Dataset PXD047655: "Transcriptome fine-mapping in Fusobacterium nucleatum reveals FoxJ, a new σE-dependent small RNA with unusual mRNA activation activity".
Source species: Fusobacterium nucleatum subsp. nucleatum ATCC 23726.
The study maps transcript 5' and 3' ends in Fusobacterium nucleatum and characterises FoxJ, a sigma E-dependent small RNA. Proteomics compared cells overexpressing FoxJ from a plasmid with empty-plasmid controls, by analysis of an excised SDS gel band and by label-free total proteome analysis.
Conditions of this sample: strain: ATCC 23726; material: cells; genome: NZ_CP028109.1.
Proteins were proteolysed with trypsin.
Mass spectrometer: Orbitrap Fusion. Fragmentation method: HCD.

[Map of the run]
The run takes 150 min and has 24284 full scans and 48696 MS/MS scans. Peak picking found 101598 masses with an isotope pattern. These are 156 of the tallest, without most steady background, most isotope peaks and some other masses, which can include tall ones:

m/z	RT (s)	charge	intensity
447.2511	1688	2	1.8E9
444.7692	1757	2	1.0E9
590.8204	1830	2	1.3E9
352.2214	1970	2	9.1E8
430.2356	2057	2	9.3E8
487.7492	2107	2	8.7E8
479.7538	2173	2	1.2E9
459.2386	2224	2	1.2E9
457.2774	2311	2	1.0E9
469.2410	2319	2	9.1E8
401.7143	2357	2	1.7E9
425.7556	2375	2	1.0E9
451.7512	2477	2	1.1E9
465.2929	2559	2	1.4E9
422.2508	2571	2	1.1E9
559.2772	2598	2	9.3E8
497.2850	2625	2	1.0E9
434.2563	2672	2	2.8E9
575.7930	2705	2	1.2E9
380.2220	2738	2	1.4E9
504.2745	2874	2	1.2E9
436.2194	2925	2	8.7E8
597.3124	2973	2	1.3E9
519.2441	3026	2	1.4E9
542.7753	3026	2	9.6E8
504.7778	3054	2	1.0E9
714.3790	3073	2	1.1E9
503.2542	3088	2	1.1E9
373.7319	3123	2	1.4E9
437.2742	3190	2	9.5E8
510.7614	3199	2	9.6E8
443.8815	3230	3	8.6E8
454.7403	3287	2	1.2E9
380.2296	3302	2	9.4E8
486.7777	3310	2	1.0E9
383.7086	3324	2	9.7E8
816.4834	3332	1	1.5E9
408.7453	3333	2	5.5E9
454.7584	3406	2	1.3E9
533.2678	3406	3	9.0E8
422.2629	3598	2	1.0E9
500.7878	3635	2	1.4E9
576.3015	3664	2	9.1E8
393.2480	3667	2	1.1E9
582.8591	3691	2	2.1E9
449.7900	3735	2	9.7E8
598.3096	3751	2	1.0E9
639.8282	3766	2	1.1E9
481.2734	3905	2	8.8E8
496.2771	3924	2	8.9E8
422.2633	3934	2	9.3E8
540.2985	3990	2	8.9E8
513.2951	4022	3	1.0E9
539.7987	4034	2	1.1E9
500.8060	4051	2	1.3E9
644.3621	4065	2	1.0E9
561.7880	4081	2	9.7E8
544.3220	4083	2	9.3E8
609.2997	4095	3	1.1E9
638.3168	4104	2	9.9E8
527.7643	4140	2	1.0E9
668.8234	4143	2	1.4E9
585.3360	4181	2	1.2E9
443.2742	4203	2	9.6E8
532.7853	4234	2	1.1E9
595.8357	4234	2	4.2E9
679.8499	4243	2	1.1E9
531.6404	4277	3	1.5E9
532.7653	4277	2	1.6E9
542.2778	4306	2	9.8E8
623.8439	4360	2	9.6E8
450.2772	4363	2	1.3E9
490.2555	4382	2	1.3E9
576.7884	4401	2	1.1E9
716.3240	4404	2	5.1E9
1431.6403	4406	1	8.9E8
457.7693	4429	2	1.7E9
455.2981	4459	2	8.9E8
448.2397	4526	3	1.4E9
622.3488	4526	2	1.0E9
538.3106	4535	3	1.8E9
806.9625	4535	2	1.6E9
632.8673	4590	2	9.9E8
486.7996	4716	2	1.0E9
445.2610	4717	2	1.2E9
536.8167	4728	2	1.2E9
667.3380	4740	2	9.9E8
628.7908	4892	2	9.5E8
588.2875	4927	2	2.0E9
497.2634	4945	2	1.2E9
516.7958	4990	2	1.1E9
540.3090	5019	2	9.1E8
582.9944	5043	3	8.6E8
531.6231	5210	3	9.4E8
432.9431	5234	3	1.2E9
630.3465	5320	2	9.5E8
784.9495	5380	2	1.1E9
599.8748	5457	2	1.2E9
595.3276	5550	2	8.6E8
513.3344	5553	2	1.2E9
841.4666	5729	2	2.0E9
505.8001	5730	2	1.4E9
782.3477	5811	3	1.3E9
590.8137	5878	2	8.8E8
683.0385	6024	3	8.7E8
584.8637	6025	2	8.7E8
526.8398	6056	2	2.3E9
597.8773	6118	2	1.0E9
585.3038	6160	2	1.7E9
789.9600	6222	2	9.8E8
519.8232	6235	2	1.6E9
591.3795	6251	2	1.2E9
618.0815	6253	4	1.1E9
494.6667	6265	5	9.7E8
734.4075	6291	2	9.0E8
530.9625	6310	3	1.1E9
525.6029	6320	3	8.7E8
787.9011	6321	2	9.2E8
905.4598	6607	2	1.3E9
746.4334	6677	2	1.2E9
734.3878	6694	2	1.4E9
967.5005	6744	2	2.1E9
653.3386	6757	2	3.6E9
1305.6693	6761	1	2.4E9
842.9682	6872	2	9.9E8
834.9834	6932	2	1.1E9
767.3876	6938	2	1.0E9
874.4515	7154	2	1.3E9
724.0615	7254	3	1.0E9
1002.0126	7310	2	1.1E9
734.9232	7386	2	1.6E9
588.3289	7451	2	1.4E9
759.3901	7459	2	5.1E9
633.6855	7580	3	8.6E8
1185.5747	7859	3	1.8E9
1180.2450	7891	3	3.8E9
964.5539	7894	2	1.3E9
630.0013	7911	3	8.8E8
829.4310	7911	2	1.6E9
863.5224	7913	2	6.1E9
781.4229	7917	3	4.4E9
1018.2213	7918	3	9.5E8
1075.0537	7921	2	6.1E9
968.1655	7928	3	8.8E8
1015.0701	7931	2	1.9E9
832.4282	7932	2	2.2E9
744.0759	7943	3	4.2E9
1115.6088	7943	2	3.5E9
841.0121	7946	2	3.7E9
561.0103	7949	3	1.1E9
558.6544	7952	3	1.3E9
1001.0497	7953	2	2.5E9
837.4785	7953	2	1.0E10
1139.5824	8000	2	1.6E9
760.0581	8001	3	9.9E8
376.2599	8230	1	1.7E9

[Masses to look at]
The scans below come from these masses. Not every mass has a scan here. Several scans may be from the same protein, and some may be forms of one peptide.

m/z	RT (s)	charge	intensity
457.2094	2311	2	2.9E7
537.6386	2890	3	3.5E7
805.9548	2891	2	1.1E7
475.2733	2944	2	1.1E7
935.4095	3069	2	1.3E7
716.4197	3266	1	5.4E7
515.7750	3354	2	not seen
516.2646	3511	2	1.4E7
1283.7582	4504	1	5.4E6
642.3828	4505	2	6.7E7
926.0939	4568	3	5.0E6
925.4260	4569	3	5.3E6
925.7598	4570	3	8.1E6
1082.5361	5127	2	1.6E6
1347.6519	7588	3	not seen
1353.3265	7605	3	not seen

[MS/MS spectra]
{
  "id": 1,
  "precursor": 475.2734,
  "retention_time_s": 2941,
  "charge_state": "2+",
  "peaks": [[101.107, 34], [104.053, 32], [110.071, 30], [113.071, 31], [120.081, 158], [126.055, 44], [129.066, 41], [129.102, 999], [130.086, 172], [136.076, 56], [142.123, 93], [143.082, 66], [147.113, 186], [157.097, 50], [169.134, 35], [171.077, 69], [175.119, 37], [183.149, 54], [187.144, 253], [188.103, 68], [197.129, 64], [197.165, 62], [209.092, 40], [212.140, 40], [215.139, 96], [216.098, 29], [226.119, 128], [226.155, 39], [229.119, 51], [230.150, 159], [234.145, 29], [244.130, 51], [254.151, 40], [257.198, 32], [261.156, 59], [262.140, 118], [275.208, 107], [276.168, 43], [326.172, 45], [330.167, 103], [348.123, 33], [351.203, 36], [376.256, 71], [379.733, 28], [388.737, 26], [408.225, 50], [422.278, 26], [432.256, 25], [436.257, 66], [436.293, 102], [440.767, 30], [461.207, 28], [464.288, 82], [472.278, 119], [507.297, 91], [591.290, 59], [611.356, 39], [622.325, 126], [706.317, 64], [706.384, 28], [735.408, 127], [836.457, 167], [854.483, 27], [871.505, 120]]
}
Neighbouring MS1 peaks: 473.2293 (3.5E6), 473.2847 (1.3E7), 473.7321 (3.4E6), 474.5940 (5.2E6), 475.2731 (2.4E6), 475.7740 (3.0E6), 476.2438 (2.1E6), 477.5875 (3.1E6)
Candidate peptides:
#1 ITLDMTKK (prob. 99%)
From: OmpA family protein (HMPREF0397_0908, D5RCH3)
Ions assigned:
| m/z | ion |
|---|---|
| 147.11 | y1 |
| 275.21 | y2 |
| 376.26 | y3 |
| 507.30 | y4 |
| 254.15 | y4^2 |
| 622.33 | y5 |
| 735.41 | y6 |
| 836.46 | y7 |
| 215.14 | b2 |
| 129.10 | y1-18 |
| 130.09 | y1-17 |
| 257.20 | y2-18 |
| 197.13 | b2-18 |
| 187.14 | a2 |
| 330.17 | internal TLD |
| 348.12 | internal DMT |
| 461.21 | internal TLDM |
| 101.11 | immonium K |
| 104.05 | immonium M |

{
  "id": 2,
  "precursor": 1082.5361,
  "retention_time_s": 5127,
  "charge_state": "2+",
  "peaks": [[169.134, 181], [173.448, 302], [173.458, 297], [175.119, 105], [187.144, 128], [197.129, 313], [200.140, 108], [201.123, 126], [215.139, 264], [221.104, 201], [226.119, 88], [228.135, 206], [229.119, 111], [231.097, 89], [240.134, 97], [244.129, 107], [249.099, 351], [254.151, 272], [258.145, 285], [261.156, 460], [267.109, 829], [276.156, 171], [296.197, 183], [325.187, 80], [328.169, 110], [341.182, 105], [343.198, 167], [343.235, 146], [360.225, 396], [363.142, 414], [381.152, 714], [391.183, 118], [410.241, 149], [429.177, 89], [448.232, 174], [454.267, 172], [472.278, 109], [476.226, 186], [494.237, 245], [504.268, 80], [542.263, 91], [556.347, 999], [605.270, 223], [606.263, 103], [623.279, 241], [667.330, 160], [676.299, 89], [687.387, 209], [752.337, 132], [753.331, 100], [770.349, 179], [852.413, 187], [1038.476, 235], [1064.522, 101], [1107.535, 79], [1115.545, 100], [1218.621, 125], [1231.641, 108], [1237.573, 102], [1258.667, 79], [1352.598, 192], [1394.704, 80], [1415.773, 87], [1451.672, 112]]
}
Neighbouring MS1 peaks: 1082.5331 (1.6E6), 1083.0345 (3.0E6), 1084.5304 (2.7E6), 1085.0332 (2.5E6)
Candidate peptides:
#1 ITGVTLQVDAQGEGQYLDEK (prob. 90%)
From: OmpA family protein (HMPREF0397_0908, D5RCH3)
Ions assigned:
| m/z | ion |
|---|---|
| 276.16 | y2 |
| 391.18 | y3 |
| 504.27 | y4 |
| 667.33 | y5 |
| 852.41 | y7 |
| 1038.48 | y9 |
| 1237.57 | y11 |
| 1352.60 | y12 |
| 1451.67 | y13 |
| 215.14 | b2 |
| 472.28 | b5 |
| 258.15 | y2-18 |
| 197.13 | b2-18 |
| 254.15 | b3-18 |
| 454.27 | b5-18 |
| 187.14 | a2 |
| 325.19 | internal TLQ-18 |
| 343.20 | internal TLQ |
Further peaks fit a co-eluting peptide: EHNIEFYTTENVMPVVNK/2 at m/z 1082.52, with y2 261.16, b2 267.11, y3 360.23, b3 381.15, b4 494.24, y5 556.35, b5 623.28, y6 687.39, b6 770.35, y11 1231.64, y12 1394.70

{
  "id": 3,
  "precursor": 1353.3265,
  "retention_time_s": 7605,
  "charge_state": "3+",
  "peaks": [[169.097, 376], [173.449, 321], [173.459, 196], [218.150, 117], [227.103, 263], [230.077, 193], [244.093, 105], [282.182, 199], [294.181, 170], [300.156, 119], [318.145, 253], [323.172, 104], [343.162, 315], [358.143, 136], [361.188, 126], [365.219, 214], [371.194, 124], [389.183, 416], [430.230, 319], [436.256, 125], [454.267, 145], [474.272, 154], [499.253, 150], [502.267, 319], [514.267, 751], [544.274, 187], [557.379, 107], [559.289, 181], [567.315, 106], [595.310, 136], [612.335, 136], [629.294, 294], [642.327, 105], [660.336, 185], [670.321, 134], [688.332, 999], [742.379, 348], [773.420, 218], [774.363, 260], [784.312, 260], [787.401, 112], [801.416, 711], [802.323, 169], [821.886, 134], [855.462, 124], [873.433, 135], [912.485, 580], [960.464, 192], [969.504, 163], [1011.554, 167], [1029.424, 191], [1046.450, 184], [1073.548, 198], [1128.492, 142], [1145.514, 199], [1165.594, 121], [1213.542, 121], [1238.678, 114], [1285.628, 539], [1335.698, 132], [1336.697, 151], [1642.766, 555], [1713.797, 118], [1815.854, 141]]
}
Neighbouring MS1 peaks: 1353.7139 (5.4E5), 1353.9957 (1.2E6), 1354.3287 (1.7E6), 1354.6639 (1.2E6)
Candidate peptides:
#1 EVSNENEMLVP(+15.99)GYALGEIPAITAPEMPDLSVTENPDAK as its M+1 isotope (prob. 85%)
#2 EVSNENEMLVPGYALGEIP(+15.99)AITAPEMPDLSVTENPDAK as its M+1 isotope (prob. 5%)
The peaks do not settle the modification site.
From: OmpA family protein (HMPREF0397_0908, D5RCH3)
Ions assigned, assuming the first:
| m/z | ion |
|---|---|
| 218.15 | y2 |
| 430.23 | y4 |
| 544.27 | y5 |
| 774.36 | y7 |
| 873.43 | y8 |
| 960.46 | y9 |
| 1073.55 | y10 |
| 1285.63 | y12 |
| 1642.77 | y15 |
| 821.89 | y15^2 |
| 1713.80 | y16 |
| 802.32 | b7 |
| 1046.45 | b9 |
| 1145.51 | b10 |
| 784.31 | b7-18 |
| 1029.42 | b9-17 |
| 1128.49 | b10-17 |
| 282.18 | internal IPA |
| 300.16 | internal LGE |
| 358.14 | internal PEM |
| 371.19 | internal ALGE |
| 454.27 | internal PAITA |

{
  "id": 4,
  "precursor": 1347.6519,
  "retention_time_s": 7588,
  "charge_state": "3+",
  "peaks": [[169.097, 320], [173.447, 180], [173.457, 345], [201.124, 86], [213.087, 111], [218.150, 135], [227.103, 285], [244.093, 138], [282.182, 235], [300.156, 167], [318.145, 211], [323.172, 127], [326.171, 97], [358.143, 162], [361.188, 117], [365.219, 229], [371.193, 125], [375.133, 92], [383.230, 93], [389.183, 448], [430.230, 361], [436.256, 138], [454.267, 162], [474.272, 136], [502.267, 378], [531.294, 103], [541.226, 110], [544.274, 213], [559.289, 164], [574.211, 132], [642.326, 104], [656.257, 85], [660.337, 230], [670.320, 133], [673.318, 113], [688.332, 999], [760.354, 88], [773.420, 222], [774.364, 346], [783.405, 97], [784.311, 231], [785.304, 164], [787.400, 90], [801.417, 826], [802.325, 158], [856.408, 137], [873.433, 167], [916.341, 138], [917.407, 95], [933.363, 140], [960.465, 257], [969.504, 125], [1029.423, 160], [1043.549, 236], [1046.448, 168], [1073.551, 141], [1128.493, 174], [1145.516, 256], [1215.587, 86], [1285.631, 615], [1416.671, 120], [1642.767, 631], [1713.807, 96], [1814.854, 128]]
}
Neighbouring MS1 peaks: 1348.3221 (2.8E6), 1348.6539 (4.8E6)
Candidate peptides:
#1 EVSNENEMLVPGYALGEIPAITAPEMPDLSVTENPDAK (prob. 90%)
From: OmpA family protein (HMPREF0397_0908, D5RCH3)
Ions assigned:
| m/z | ion |
|---|---|
| 218.15 | y2 |
| 430.23 | y4 |
| 544.27 | y5 |
| 673.32 | y6 |
| 774.36 | y7 |
| 873.43 | y8 |
| 960.47 | y9 |
| 1073.55 | y10 |
| 1285.63 | y12 |
| 1416.67 | y13 |
| 1642.77 | y15 |
| 1713.81 | y16 |
| 1814.85 | y17 |
| 802.33 | b7 |
| 933.36 | b8 |
| 1046.45 | b9 |
| 1145.52 | b10 |
| 856.41 | y8-17 |
| 541.23 | b5-18 |
| 656.26 | b6-17 |
| 784.31 | b7-18 |
| 785.30 | b7-17 |
| 916.34 | b8-17 |
| 1029.42 | b9-17 |
| 1128.49 | b10-17 |
| 201.12 | a2 |
| 282.18 | internal IPA |
| 300.16 | internal LGE |
| 318.15 | internal PGY |
| 326.17 | internal PDL |
| 358.14 | internal PEM |
| 371.19 | internal ALGE |
| 375.13 | internal NEM |
| 383.23 | internal PAIT |
| 389.18 | internal PGYA |
| 454.27 | internal PAITA |
| 502.27 | internal PGYAL |
| 559.29 | internal PGYALG |

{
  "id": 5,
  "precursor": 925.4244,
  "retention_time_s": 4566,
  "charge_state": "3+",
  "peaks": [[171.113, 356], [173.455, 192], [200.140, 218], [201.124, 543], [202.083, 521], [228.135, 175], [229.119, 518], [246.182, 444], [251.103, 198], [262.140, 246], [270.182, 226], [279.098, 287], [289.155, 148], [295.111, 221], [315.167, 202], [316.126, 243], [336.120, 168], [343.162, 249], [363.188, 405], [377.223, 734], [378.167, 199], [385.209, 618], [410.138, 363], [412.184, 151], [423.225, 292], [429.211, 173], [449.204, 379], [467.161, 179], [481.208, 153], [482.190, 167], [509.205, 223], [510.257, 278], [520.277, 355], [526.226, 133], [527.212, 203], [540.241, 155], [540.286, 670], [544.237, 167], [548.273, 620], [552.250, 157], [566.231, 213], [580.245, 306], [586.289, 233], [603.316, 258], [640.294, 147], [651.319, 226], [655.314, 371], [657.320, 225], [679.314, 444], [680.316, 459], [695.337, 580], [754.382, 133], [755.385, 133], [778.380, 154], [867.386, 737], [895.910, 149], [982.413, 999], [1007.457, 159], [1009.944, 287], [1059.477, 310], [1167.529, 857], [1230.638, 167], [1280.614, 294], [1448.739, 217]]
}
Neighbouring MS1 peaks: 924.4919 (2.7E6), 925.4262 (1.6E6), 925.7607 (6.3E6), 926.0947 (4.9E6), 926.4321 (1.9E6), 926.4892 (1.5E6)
Candidate peptides:
#1 VENSNIVGGDYSMQIGKN(+0.98)GDGQFTDK (prob. 99%)
From: OmpA family protein (HMPREF0397_0908, D5RCH3)
Ions assigned:
| m/z | ion |
|---|---|
| 262.14 | y2 |
| 363.19 | y3 |
| 510.26 | y4 |
| 695.34 | y6 |
| 867.39 | y8 |
| 982.41 | y9 |
| 1167.53 | y11 |
| 1280.61 | y12 |
| 1009.94 | y19^2 |
| 1059.48 | y20^2 |
| 229.12 | b2 |
| 343.16 | b3 |
| 544.24 | b5 |
| 657.32 | b6 |
| 412.18 | b4-18 |
| 526.23 | b5-18 |
| 527.21 | b5-17 |
| 640.29 | b6-17 |
| 201.12 | a2 |
| 315.17 | a3 |
| 270.18 | internal IVG |
| 316.13 | internal NSN |
| 336.12 | internal GDY |
| 429.21 | internal NSNI |

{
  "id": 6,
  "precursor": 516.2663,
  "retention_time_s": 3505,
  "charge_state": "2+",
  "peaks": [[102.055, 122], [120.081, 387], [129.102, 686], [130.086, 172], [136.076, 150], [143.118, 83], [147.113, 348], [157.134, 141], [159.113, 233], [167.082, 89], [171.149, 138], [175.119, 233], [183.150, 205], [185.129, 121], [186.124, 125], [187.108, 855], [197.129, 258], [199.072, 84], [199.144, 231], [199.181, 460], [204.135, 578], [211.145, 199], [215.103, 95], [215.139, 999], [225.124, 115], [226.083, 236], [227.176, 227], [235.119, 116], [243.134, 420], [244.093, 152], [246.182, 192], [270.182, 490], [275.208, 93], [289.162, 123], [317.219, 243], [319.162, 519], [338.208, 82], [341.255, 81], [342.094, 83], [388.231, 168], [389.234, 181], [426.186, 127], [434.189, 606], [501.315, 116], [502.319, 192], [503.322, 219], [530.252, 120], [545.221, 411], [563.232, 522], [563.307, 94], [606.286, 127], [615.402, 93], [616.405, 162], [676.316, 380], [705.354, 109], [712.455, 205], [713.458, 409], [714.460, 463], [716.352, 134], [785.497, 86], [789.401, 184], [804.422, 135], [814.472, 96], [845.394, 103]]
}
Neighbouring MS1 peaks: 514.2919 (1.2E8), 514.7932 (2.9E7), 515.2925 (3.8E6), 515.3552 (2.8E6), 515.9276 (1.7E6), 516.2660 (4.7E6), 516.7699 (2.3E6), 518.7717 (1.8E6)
Candidate peptides:
#1 ELLIEN(+0.98)DGK (prob. 99%)
From: OmpA family protein (HMPREF0397_0908, D5RCH3)
Ions assigned:
| m/z | ion |
|---|---|
| 147.11 | y1 |
| 204.14 | y2 |
| 319.16 | y3 |
| 434.19 | y4 |
| 563.23 | y5 |
| 676.32 | y6 |
| 789.40 | y7 |
| 243.13 | b2 |
| 129.10 | y1-18 |
| 130.09 | y1-17 |
| 186.12 | y2-18 |
| 187.11 | y2-17 |
| 545.22 | y5-18 |
| 225.12 | b2-18 |
| 338.21 | b3-18 |
| 102.06 | a1 |
| 215.14 | a2 |
| 199.18 | internal LL-28 |
| 227.18 | internal LL |

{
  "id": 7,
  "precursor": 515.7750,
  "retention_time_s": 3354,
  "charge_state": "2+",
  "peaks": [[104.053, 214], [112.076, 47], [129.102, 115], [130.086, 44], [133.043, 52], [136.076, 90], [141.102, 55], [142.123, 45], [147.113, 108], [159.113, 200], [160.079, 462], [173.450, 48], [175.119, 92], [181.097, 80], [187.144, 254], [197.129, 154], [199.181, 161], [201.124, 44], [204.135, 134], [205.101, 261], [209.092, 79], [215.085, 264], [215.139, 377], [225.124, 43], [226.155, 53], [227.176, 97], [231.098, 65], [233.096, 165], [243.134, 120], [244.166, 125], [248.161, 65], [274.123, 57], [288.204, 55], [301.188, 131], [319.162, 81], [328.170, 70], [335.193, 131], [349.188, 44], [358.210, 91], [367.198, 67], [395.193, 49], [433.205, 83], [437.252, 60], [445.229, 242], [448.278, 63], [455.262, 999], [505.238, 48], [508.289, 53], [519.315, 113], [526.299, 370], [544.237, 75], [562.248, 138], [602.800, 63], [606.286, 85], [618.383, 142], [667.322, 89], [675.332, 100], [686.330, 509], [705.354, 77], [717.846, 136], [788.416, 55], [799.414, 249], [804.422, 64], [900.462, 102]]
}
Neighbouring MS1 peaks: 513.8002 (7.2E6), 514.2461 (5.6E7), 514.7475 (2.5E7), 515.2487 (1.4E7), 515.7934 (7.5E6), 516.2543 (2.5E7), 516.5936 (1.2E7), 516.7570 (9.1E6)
Relative to scan 6, this peptide measures about 0.98 Da lighter. Shared peaks include that scan's b2, y1, y2 and y3. Shifted by that mass: that scan's y4 to 433.21, y5 to 562.25, y6 to 675.33, y7 to 788.42.
Candidate peptides:
#1 ELLIENDGK (prob. 99%)
From: OmpA family protein (HMPREF0397_0908, D5RCH3)
Ions assigned:
| m/z | ion |
|---|---|
| 147.11 | y1 |
| 204.14 | y2 |
| 319.16 | y3 |
| 433.21 | y4 |
| 562.25 | y5 |
| 675.33 | y6 |
| 788.42 | y7 |
| 243.13 | b2 |
| 129.10 | y1-18 |
| 130.09 | y1-17 |
| 544.24 | y5-18 |
| 225.12 | b2-18 |
| 215.14 | a2 |

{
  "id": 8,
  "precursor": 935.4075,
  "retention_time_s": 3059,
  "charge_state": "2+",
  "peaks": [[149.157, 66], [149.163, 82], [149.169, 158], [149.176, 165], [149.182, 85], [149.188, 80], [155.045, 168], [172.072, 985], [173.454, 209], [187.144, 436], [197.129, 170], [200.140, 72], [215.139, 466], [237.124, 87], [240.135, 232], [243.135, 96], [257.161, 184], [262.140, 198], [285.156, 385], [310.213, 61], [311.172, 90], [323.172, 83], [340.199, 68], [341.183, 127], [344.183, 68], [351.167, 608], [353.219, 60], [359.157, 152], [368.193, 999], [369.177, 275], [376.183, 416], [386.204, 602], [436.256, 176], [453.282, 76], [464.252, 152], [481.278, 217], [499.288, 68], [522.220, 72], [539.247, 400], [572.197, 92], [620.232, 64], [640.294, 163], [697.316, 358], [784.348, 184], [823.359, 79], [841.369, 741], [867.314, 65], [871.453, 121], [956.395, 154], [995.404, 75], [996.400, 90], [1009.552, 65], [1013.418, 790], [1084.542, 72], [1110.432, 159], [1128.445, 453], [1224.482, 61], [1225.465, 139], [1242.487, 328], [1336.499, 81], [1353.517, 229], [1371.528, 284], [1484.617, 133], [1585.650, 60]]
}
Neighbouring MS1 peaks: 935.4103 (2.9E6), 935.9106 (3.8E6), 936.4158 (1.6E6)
Candidate peptides:
#1 GNITIENN(+0.98)GDGSGTYNDK (prob. 99%)
From: OmpA family protein (HMPREF0397_0908, D5RCH3)
Ions assigned:
| m/z | ion |
|---|---|
| 262.14 | y2 |
| 376.18 | y3 |
| 539.25 | y4 |
| 640.29 | y5 |
| 697.32 | y6 |
| 784.35 | y7 |
| 841.37 | y8 |
| 956.40 | y9 |
| 1013.42 | y10 |
| 1128.45 | y11 |
| 1242.49 | y12 |
| 1371.53 | y13 |
| 1484.62 | y14 |
| 1585.65 | y15 |
| 172.07 | b2 |
| 285.16 | b3 |
| 386.20 | b4 |
| 499.29 | b5 |
| 359.16 | y3-17 |
| 522.22 | y4-17 |
| 823.36 | y8-18 |
| 995.40 | y10-18 |
| 996.40 | y10-17 |
| 1110.43 | y11-18 |
| 1224.48 | y12-18 |
| 1225.47 | y12-17 |
| 1353.52 | y13-18 |
| 155.05 | b2-17 |
| 368.19 | b4-18 |
| 369.18 | b4-17 |
| 481.28 | b5-18 |
| 257.16 | a3 |
| 187.14 | internal IT-28 |
| 197.13 | internal IT-18 |
| 215.14 | internal IT |
| 243.14 | internal IE |
| 344.18 | internal TIE |

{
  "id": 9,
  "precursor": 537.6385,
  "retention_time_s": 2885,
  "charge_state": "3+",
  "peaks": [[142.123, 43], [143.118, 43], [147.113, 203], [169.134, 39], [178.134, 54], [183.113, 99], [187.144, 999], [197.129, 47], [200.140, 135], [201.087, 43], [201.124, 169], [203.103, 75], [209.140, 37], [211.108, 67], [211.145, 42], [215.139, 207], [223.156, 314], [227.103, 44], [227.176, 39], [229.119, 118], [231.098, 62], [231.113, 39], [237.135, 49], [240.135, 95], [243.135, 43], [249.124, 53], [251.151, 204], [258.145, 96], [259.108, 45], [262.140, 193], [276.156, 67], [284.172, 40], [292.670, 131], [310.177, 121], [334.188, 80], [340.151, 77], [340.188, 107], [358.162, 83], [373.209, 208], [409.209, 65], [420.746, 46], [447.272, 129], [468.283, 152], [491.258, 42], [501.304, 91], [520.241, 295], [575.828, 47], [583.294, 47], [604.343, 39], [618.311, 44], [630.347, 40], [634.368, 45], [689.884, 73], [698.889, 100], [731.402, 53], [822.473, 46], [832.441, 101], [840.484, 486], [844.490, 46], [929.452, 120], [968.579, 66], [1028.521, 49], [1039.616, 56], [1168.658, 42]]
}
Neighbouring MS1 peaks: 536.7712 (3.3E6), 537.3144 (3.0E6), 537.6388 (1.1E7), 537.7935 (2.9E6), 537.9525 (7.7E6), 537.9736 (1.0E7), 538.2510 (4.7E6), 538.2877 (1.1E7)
Candidate peptides:
#1 TIEVEAKPLEKPEK (prob. 99%)
From: OmpA family protein (HMPREF0397_0908, D5RCH3)
Ions assigned:
| m/z | ion |
|---|---|
| 147.11 | y1 |
| 276.16 | y2 |
| 373.21 | y3 |
| 501.30 | y4 |
| 630.35 | y5 |
| 840.48 | y7 |
| 420.75 | y7^2 |
| 968.58 | y8 |
| 1039.62 | y9 |
| 1168.66 | y10 |
| 634.37 | y11^2 |
| 698.89 | y12^2 |
| 215.14 | b2 |
| 258.15 | y2-18 |
| 822.47 | y7-18 |
| 575.83 | y10-18^2 |
| 689.88 | y12-18^2 |
| 197.13 | b2-18 |
| 187.14 | a2 |
| 200.14 | internal AK |
| 201.09 | internal EA |
| 201.12 | internal EV-28 |
| 211.11 | internal EV-18 |
| 211.15 | internal PL |
| 227.10 | internal PE |
| 229.12 | internal EV |
| 243.14 | internal IE |
| 340.15 | internal EVE-18 |
| 340.19 | internal PLE |
| 358.16 | internal EVE |
| 468.28 | internal KPLE |

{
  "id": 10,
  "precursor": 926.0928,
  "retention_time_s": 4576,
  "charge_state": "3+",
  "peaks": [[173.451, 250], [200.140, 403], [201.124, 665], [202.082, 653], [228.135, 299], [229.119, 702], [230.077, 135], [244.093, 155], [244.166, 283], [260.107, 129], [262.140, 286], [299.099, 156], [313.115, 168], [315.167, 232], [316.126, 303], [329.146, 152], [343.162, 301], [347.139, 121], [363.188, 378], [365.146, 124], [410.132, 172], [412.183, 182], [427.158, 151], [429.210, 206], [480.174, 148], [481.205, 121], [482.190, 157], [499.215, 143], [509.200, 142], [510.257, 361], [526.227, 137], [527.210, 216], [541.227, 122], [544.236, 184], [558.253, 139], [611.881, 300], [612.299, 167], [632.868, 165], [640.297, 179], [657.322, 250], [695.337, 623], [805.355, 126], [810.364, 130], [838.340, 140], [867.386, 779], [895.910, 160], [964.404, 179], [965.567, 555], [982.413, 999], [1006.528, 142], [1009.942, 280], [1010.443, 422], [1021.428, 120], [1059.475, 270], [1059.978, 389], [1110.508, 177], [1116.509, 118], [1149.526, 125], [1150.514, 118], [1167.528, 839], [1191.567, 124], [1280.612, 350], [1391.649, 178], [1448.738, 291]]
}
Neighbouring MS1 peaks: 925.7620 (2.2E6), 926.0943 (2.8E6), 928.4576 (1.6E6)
Candidate peptides:
#1 VENSNIVGGDYSMQIGKN(+0.98)GDGQFTDK as its M+2 isotope (prob. 90%)
From: OmpA family protein (HMPREF0397_0908, D5RCH3)
Ions assigned:
| m/z | ion |
|---|---|
| 262.14 | y2 |
| 363.19 | y3 |
| 510.26 | y4 |
| 695.34 | y6 |
| 810.36 | y7 |
| 867.39 | y8 |
| 982.41 | y9 |
| 1110.51 | y10 |
| 1167.53 | y11 |
| 1280.61 | y12 |
| 1009.94 | y19^2 |
| 1059.48 | y20^2 |
| 229.12 | b2 |
| 343.16 | b3 |
| 544.24 | b5 |
| 657.32 | b6 |
| 964.40 | y9-18 |
| 1149.53 | y11-18 |
| 1391.65 | y13-17 |
| 412.18 | b4-18 |
| 526.23 | b5-18 |
| 527.21 | b5-17 |
| 640.30 | b6-17 |
| 1059.98 | b21-18^2 |
| 201.12 | a2 |
| 315.17 | a3 |
| 200.14 | internal NI-28 |
| 202.08 | internal NS |
| 228.14 | internal NI |
| 230.08 | internal GGD |
| 244.09 | internal EN |
| 260.11 | internal MQ |
| 316.13 | internal NSN |
| 329.15 | internal VGGD |
| 347.14 | internal SMQ |
| 429.21 | internal NSNI |
| 1010.44 | y19^2 M+1 |

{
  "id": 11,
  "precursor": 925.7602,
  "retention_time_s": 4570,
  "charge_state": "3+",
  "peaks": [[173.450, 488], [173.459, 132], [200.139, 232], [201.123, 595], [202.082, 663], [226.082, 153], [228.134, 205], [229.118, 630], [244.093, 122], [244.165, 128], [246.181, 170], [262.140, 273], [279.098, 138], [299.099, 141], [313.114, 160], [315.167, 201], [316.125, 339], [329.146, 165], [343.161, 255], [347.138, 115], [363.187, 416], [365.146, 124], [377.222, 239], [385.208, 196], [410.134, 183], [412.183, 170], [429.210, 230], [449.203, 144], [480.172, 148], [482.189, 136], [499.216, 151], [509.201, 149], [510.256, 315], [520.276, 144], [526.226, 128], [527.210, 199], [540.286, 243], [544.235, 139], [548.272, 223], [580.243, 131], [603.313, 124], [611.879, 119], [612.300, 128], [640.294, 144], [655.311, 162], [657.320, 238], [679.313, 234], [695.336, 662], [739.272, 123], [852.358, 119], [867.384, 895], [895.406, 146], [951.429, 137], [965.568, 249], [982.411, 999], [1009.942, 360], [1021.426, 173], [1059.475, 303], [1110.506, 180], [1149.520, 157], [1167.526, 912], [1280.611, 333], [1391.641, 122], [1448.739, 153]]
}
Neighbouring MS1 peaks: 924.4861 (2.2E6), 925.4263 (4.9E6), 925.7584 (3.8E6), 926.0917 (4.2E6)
Candidate peptides:
#1 VENSNIVGGDYSMQIGKN(+0.98)GDGQFTDK as its M+1 isotope (prob. 90%)
From: OmpA family protein (HMPREF0397_0908, D5RCH3)
Ions assigned:
| m/z | ion |
|---|---|
| 262.14 | y2 |
| 363.19 | y3 |
| 510.26 | y4 |
| 695.34 | y6 |
| 867.38 | y8 |
| 982.41 | y9 |
| 1110.51 | y10 |
| 1167.53 | y11 |
| 1280.61 | y12 |
| 895.41 | y16^2 |
| 1009.94 | y19^2 |
| 1059.48 | y20^2 |
| 229.12 | b2 |
| 343.16 | b3 |
| 544.24 | b5 |
| 657.32 | b6 |
| 1149.52 | y11-18 |
| 1391.64 | y13-17 |
| 412.18 | b4-18 |
| 526.23 | b5-18 |
| 527.21 | b5-17 |
| 640.29 | b6-17 |
| 201.12 | a2 |
| 315.17 | a3 |
| 200.14 | internal NI-28 |
| 202.08 | internal NS |
| 226.08 | internal EN-18 |
| 228.13 | internal NI |
| 244.09 | internal EN |
| 279.10 | internal DY |
| 316.13 | internal NSN |
| 329.15 | internal VGGD |
| 347.14 | internal SMQ |
| 429.21 | internal NSNI |

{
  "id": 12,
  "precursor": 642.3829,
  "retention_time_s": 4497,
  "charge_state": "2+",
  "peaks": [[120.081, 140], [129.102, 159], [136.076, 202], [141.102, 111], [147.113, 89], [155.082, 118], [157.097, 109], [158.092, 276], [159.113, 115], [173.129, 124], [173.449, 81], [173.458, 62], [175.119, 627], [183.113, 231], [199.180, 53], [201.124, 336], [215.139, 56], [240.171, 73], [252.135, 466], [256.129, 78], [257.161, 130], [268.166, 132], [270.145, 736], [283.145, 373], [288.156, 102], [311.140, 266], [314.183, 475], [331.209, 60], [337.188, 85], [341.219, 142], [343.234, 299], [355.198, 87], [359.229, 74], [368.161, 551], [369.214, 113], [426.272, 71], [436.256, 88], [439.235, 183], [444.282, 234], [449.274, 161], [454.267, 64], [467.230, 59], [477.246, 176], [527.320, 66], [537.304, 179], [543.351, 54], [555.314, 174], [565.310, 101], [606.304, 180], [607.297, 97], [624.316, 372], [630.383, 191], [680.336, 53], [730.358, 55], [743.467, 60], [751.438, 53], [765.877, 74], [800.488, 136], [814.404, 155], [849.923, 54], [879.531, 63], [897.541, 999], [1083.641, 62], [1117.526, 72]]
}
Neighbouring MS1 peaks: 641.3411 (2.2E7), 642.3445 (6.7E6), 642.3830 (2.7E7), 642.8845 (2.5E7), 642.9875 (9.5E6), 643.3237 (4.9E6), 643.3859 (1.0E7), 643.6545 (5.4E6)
Candidate peptides:
#1 ISSVPGISVTPVK (prob. 99%)
From: OmpA family protein (HMPREF0397_0908, D5RCH3)
Ions assigned:
| m/z | ion |
|---|---|
| 147.11 | y1 |
| 343.23 | y3 |
| 444.28 | y4 |
| 543.35 | y5 |
| 630.38 | y6 |
| 743.47 | y7 |
| 800.49 | y8 |
| 897.54 | y9 |
| 449.27 | y9^2 |
| 1083.64 | y11 |
| 201.12 | b2 |
| 288.16 | b3 |
| 129.10 | y1-18 |
| 426.27 | y4-18 |
| 879.53 | y9-18 |
| 183.11 | b2-18 |
| 270.15 | b3-18 |
| 369.21 | b4-18 |
| 173.13 | a2 |
| 268.17 | internal PGI |
| 355.20 | internal PGIS |
| 454.27 | internal PGISV |
| 555.31 | internal PGISVT |

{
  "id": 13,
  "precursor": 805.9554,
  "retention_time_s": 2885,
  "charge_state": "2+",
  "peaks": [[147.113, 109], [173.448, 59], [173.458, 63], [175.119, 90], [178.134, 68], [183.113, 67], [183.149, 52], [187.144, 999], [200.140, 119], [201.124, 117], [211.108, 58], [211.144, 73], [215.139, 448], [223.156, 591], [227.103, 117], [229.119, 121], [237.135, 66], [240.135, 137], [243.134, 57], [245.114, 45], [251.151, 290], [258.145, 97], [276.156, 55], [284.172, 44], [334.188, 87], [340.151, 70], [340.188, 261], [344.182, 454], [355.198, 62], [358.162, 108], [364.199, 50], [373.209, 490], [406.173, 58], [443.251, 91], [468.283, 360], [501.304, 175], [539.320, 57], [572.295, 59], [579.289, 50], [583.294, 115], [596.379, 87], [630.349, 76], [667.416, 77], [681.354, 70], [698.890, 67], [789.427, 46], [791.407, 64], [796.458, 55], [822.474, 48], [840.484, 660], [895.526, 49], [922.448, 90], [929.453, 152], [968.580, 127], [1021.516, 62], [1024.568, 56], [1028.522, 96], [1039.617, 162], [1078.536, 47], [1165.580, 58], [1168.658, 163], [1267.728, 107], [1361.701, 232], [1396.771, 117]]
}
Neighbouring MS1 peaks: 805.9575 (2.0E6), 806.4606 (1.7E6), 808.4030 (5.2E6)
The same neutral mass as scan 9, at another charge and at about the same time. The peaks in common include scan 9's y3, y4, y5, y7, y8, y9, y10 and y12^2.
Candidate peptides:
#1 TIEVEAKPLEKPEK (prob. 99%)
From: OmpA family protein (HMPREF0397_0908, D5RCH3)
Ions assigned:
| m/z | ion |
|---|---|
| 147.11 | y1 |
| 276.16 | y2 |
| 373.21 | y3 |
| 501.30 | y4 |
| 630.35 | y5 |
| 840.48 | y7 |
| 968.58 | y8 |
| 1039.62 | y9 |
| 1168.66 | y10 |
| 1267.73 | y11 |
| 1396.77 | y12 |
| 698.89 | y12^2 |
| 215.14 | b2 |
| 344.18 | b3 |
| 443.25 | b4 |
| 572.30 | b5 |
| 258.15 | y2-18 |
| 355.20 | y3-18 |
| 822.47 | y7-18 |
| 187.14 | a2 |
| 183.15 | internal PL-28 |
| 200.14 | internal AK |
| 201.12 | internal EV-28 |
| 211.11 | internal EV-18 |
| 211.14 | internal PL |
| 227.10 | internal PE |
| 229.12 | internal EV |
| 243.13 | internal IE |
| 340.15 | internal EVE-18 |
| 340.19 | internal PLE |
| 358.16 | internal EVE |
| 468.28 | internal KPLE |
Further peaks fit a co-eluting peptide: HIPVHVTEQMVGHK/2 at m/z 806.42, with b2 251.15, y2 284.17, y8 929.45, y9 1028.52, y10 1165.58, y12 1361.70

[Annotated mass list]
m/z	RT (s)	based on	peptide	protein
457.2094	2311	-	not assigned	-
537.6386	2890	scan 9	TIEVEAKPLEKPEK	OmpA family protein (D5RCH3)
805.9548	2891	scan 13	TIEVEAKPLEKPEK	OmpA family protein (D5RCH3)
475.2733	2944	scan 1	ITLDMTKK	OmpA family protein (D5RCH3)
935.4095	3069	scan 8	GNITIENN(+0.98)GDGSGTYNDK	OmpA family protein (D5RCH3)
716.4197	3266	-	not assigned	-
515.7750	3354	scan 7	ELLIENDGK	OmpA family protein (D5RCH3)
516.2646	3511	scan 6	ELLIEN(+0.98)DGK	OmpA family protein (D5RCH3)
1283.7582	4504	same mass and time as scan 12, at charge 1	ISSVPGISVTPVK	OmpA family protein (D5RCH3)
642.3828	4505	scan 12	ISSVPGISVTPVK	OmpA family protein (D5RCH3)
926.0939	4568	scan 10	VENSNIVGGDYSMQIGKN(+0.98)GDGQFTDK as its M+2 isotope	OmpA family protein (D5RCH3)
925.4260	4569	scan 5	VENSNIVGGDYSMQIGKN(+0.98)GDGQFTDK	OmpA family protein (D5RCH3)
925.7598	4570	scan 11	VENSNIVGGDYSMQIGKN(+0.98)GDGQFTDK as its M+1 isotope	OmpA family protein (D5RCH3)
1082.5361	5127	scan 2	ITGVTLQVDAQGEGQYLDEK	OmpA family protein (D5RCH3)
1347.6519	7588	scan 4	EVSNENEMLVPGYALGEIPAITAPEMPDLSVTENPDAK	OmpA family protein (D5RCH3)
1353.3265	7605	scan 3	EVSNENEMLVP(+15.99)GYALGEIPAITAPEMPDLSVTENPDAK as its M+1 isotope (site uncertain)	OmpA family protein (D5RCH3)

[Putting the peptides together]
- Scans 1, 2, 3, 4, 5, 6, 7, 8, 9, 10, 11, 12 and 13: 8 peptides of OmpA family protein (HMPREF0397_0908, D5RCH3). These scans cover residues 38-122, 157-176, 212-229, 232-240 and 251-264 of its 394 residues.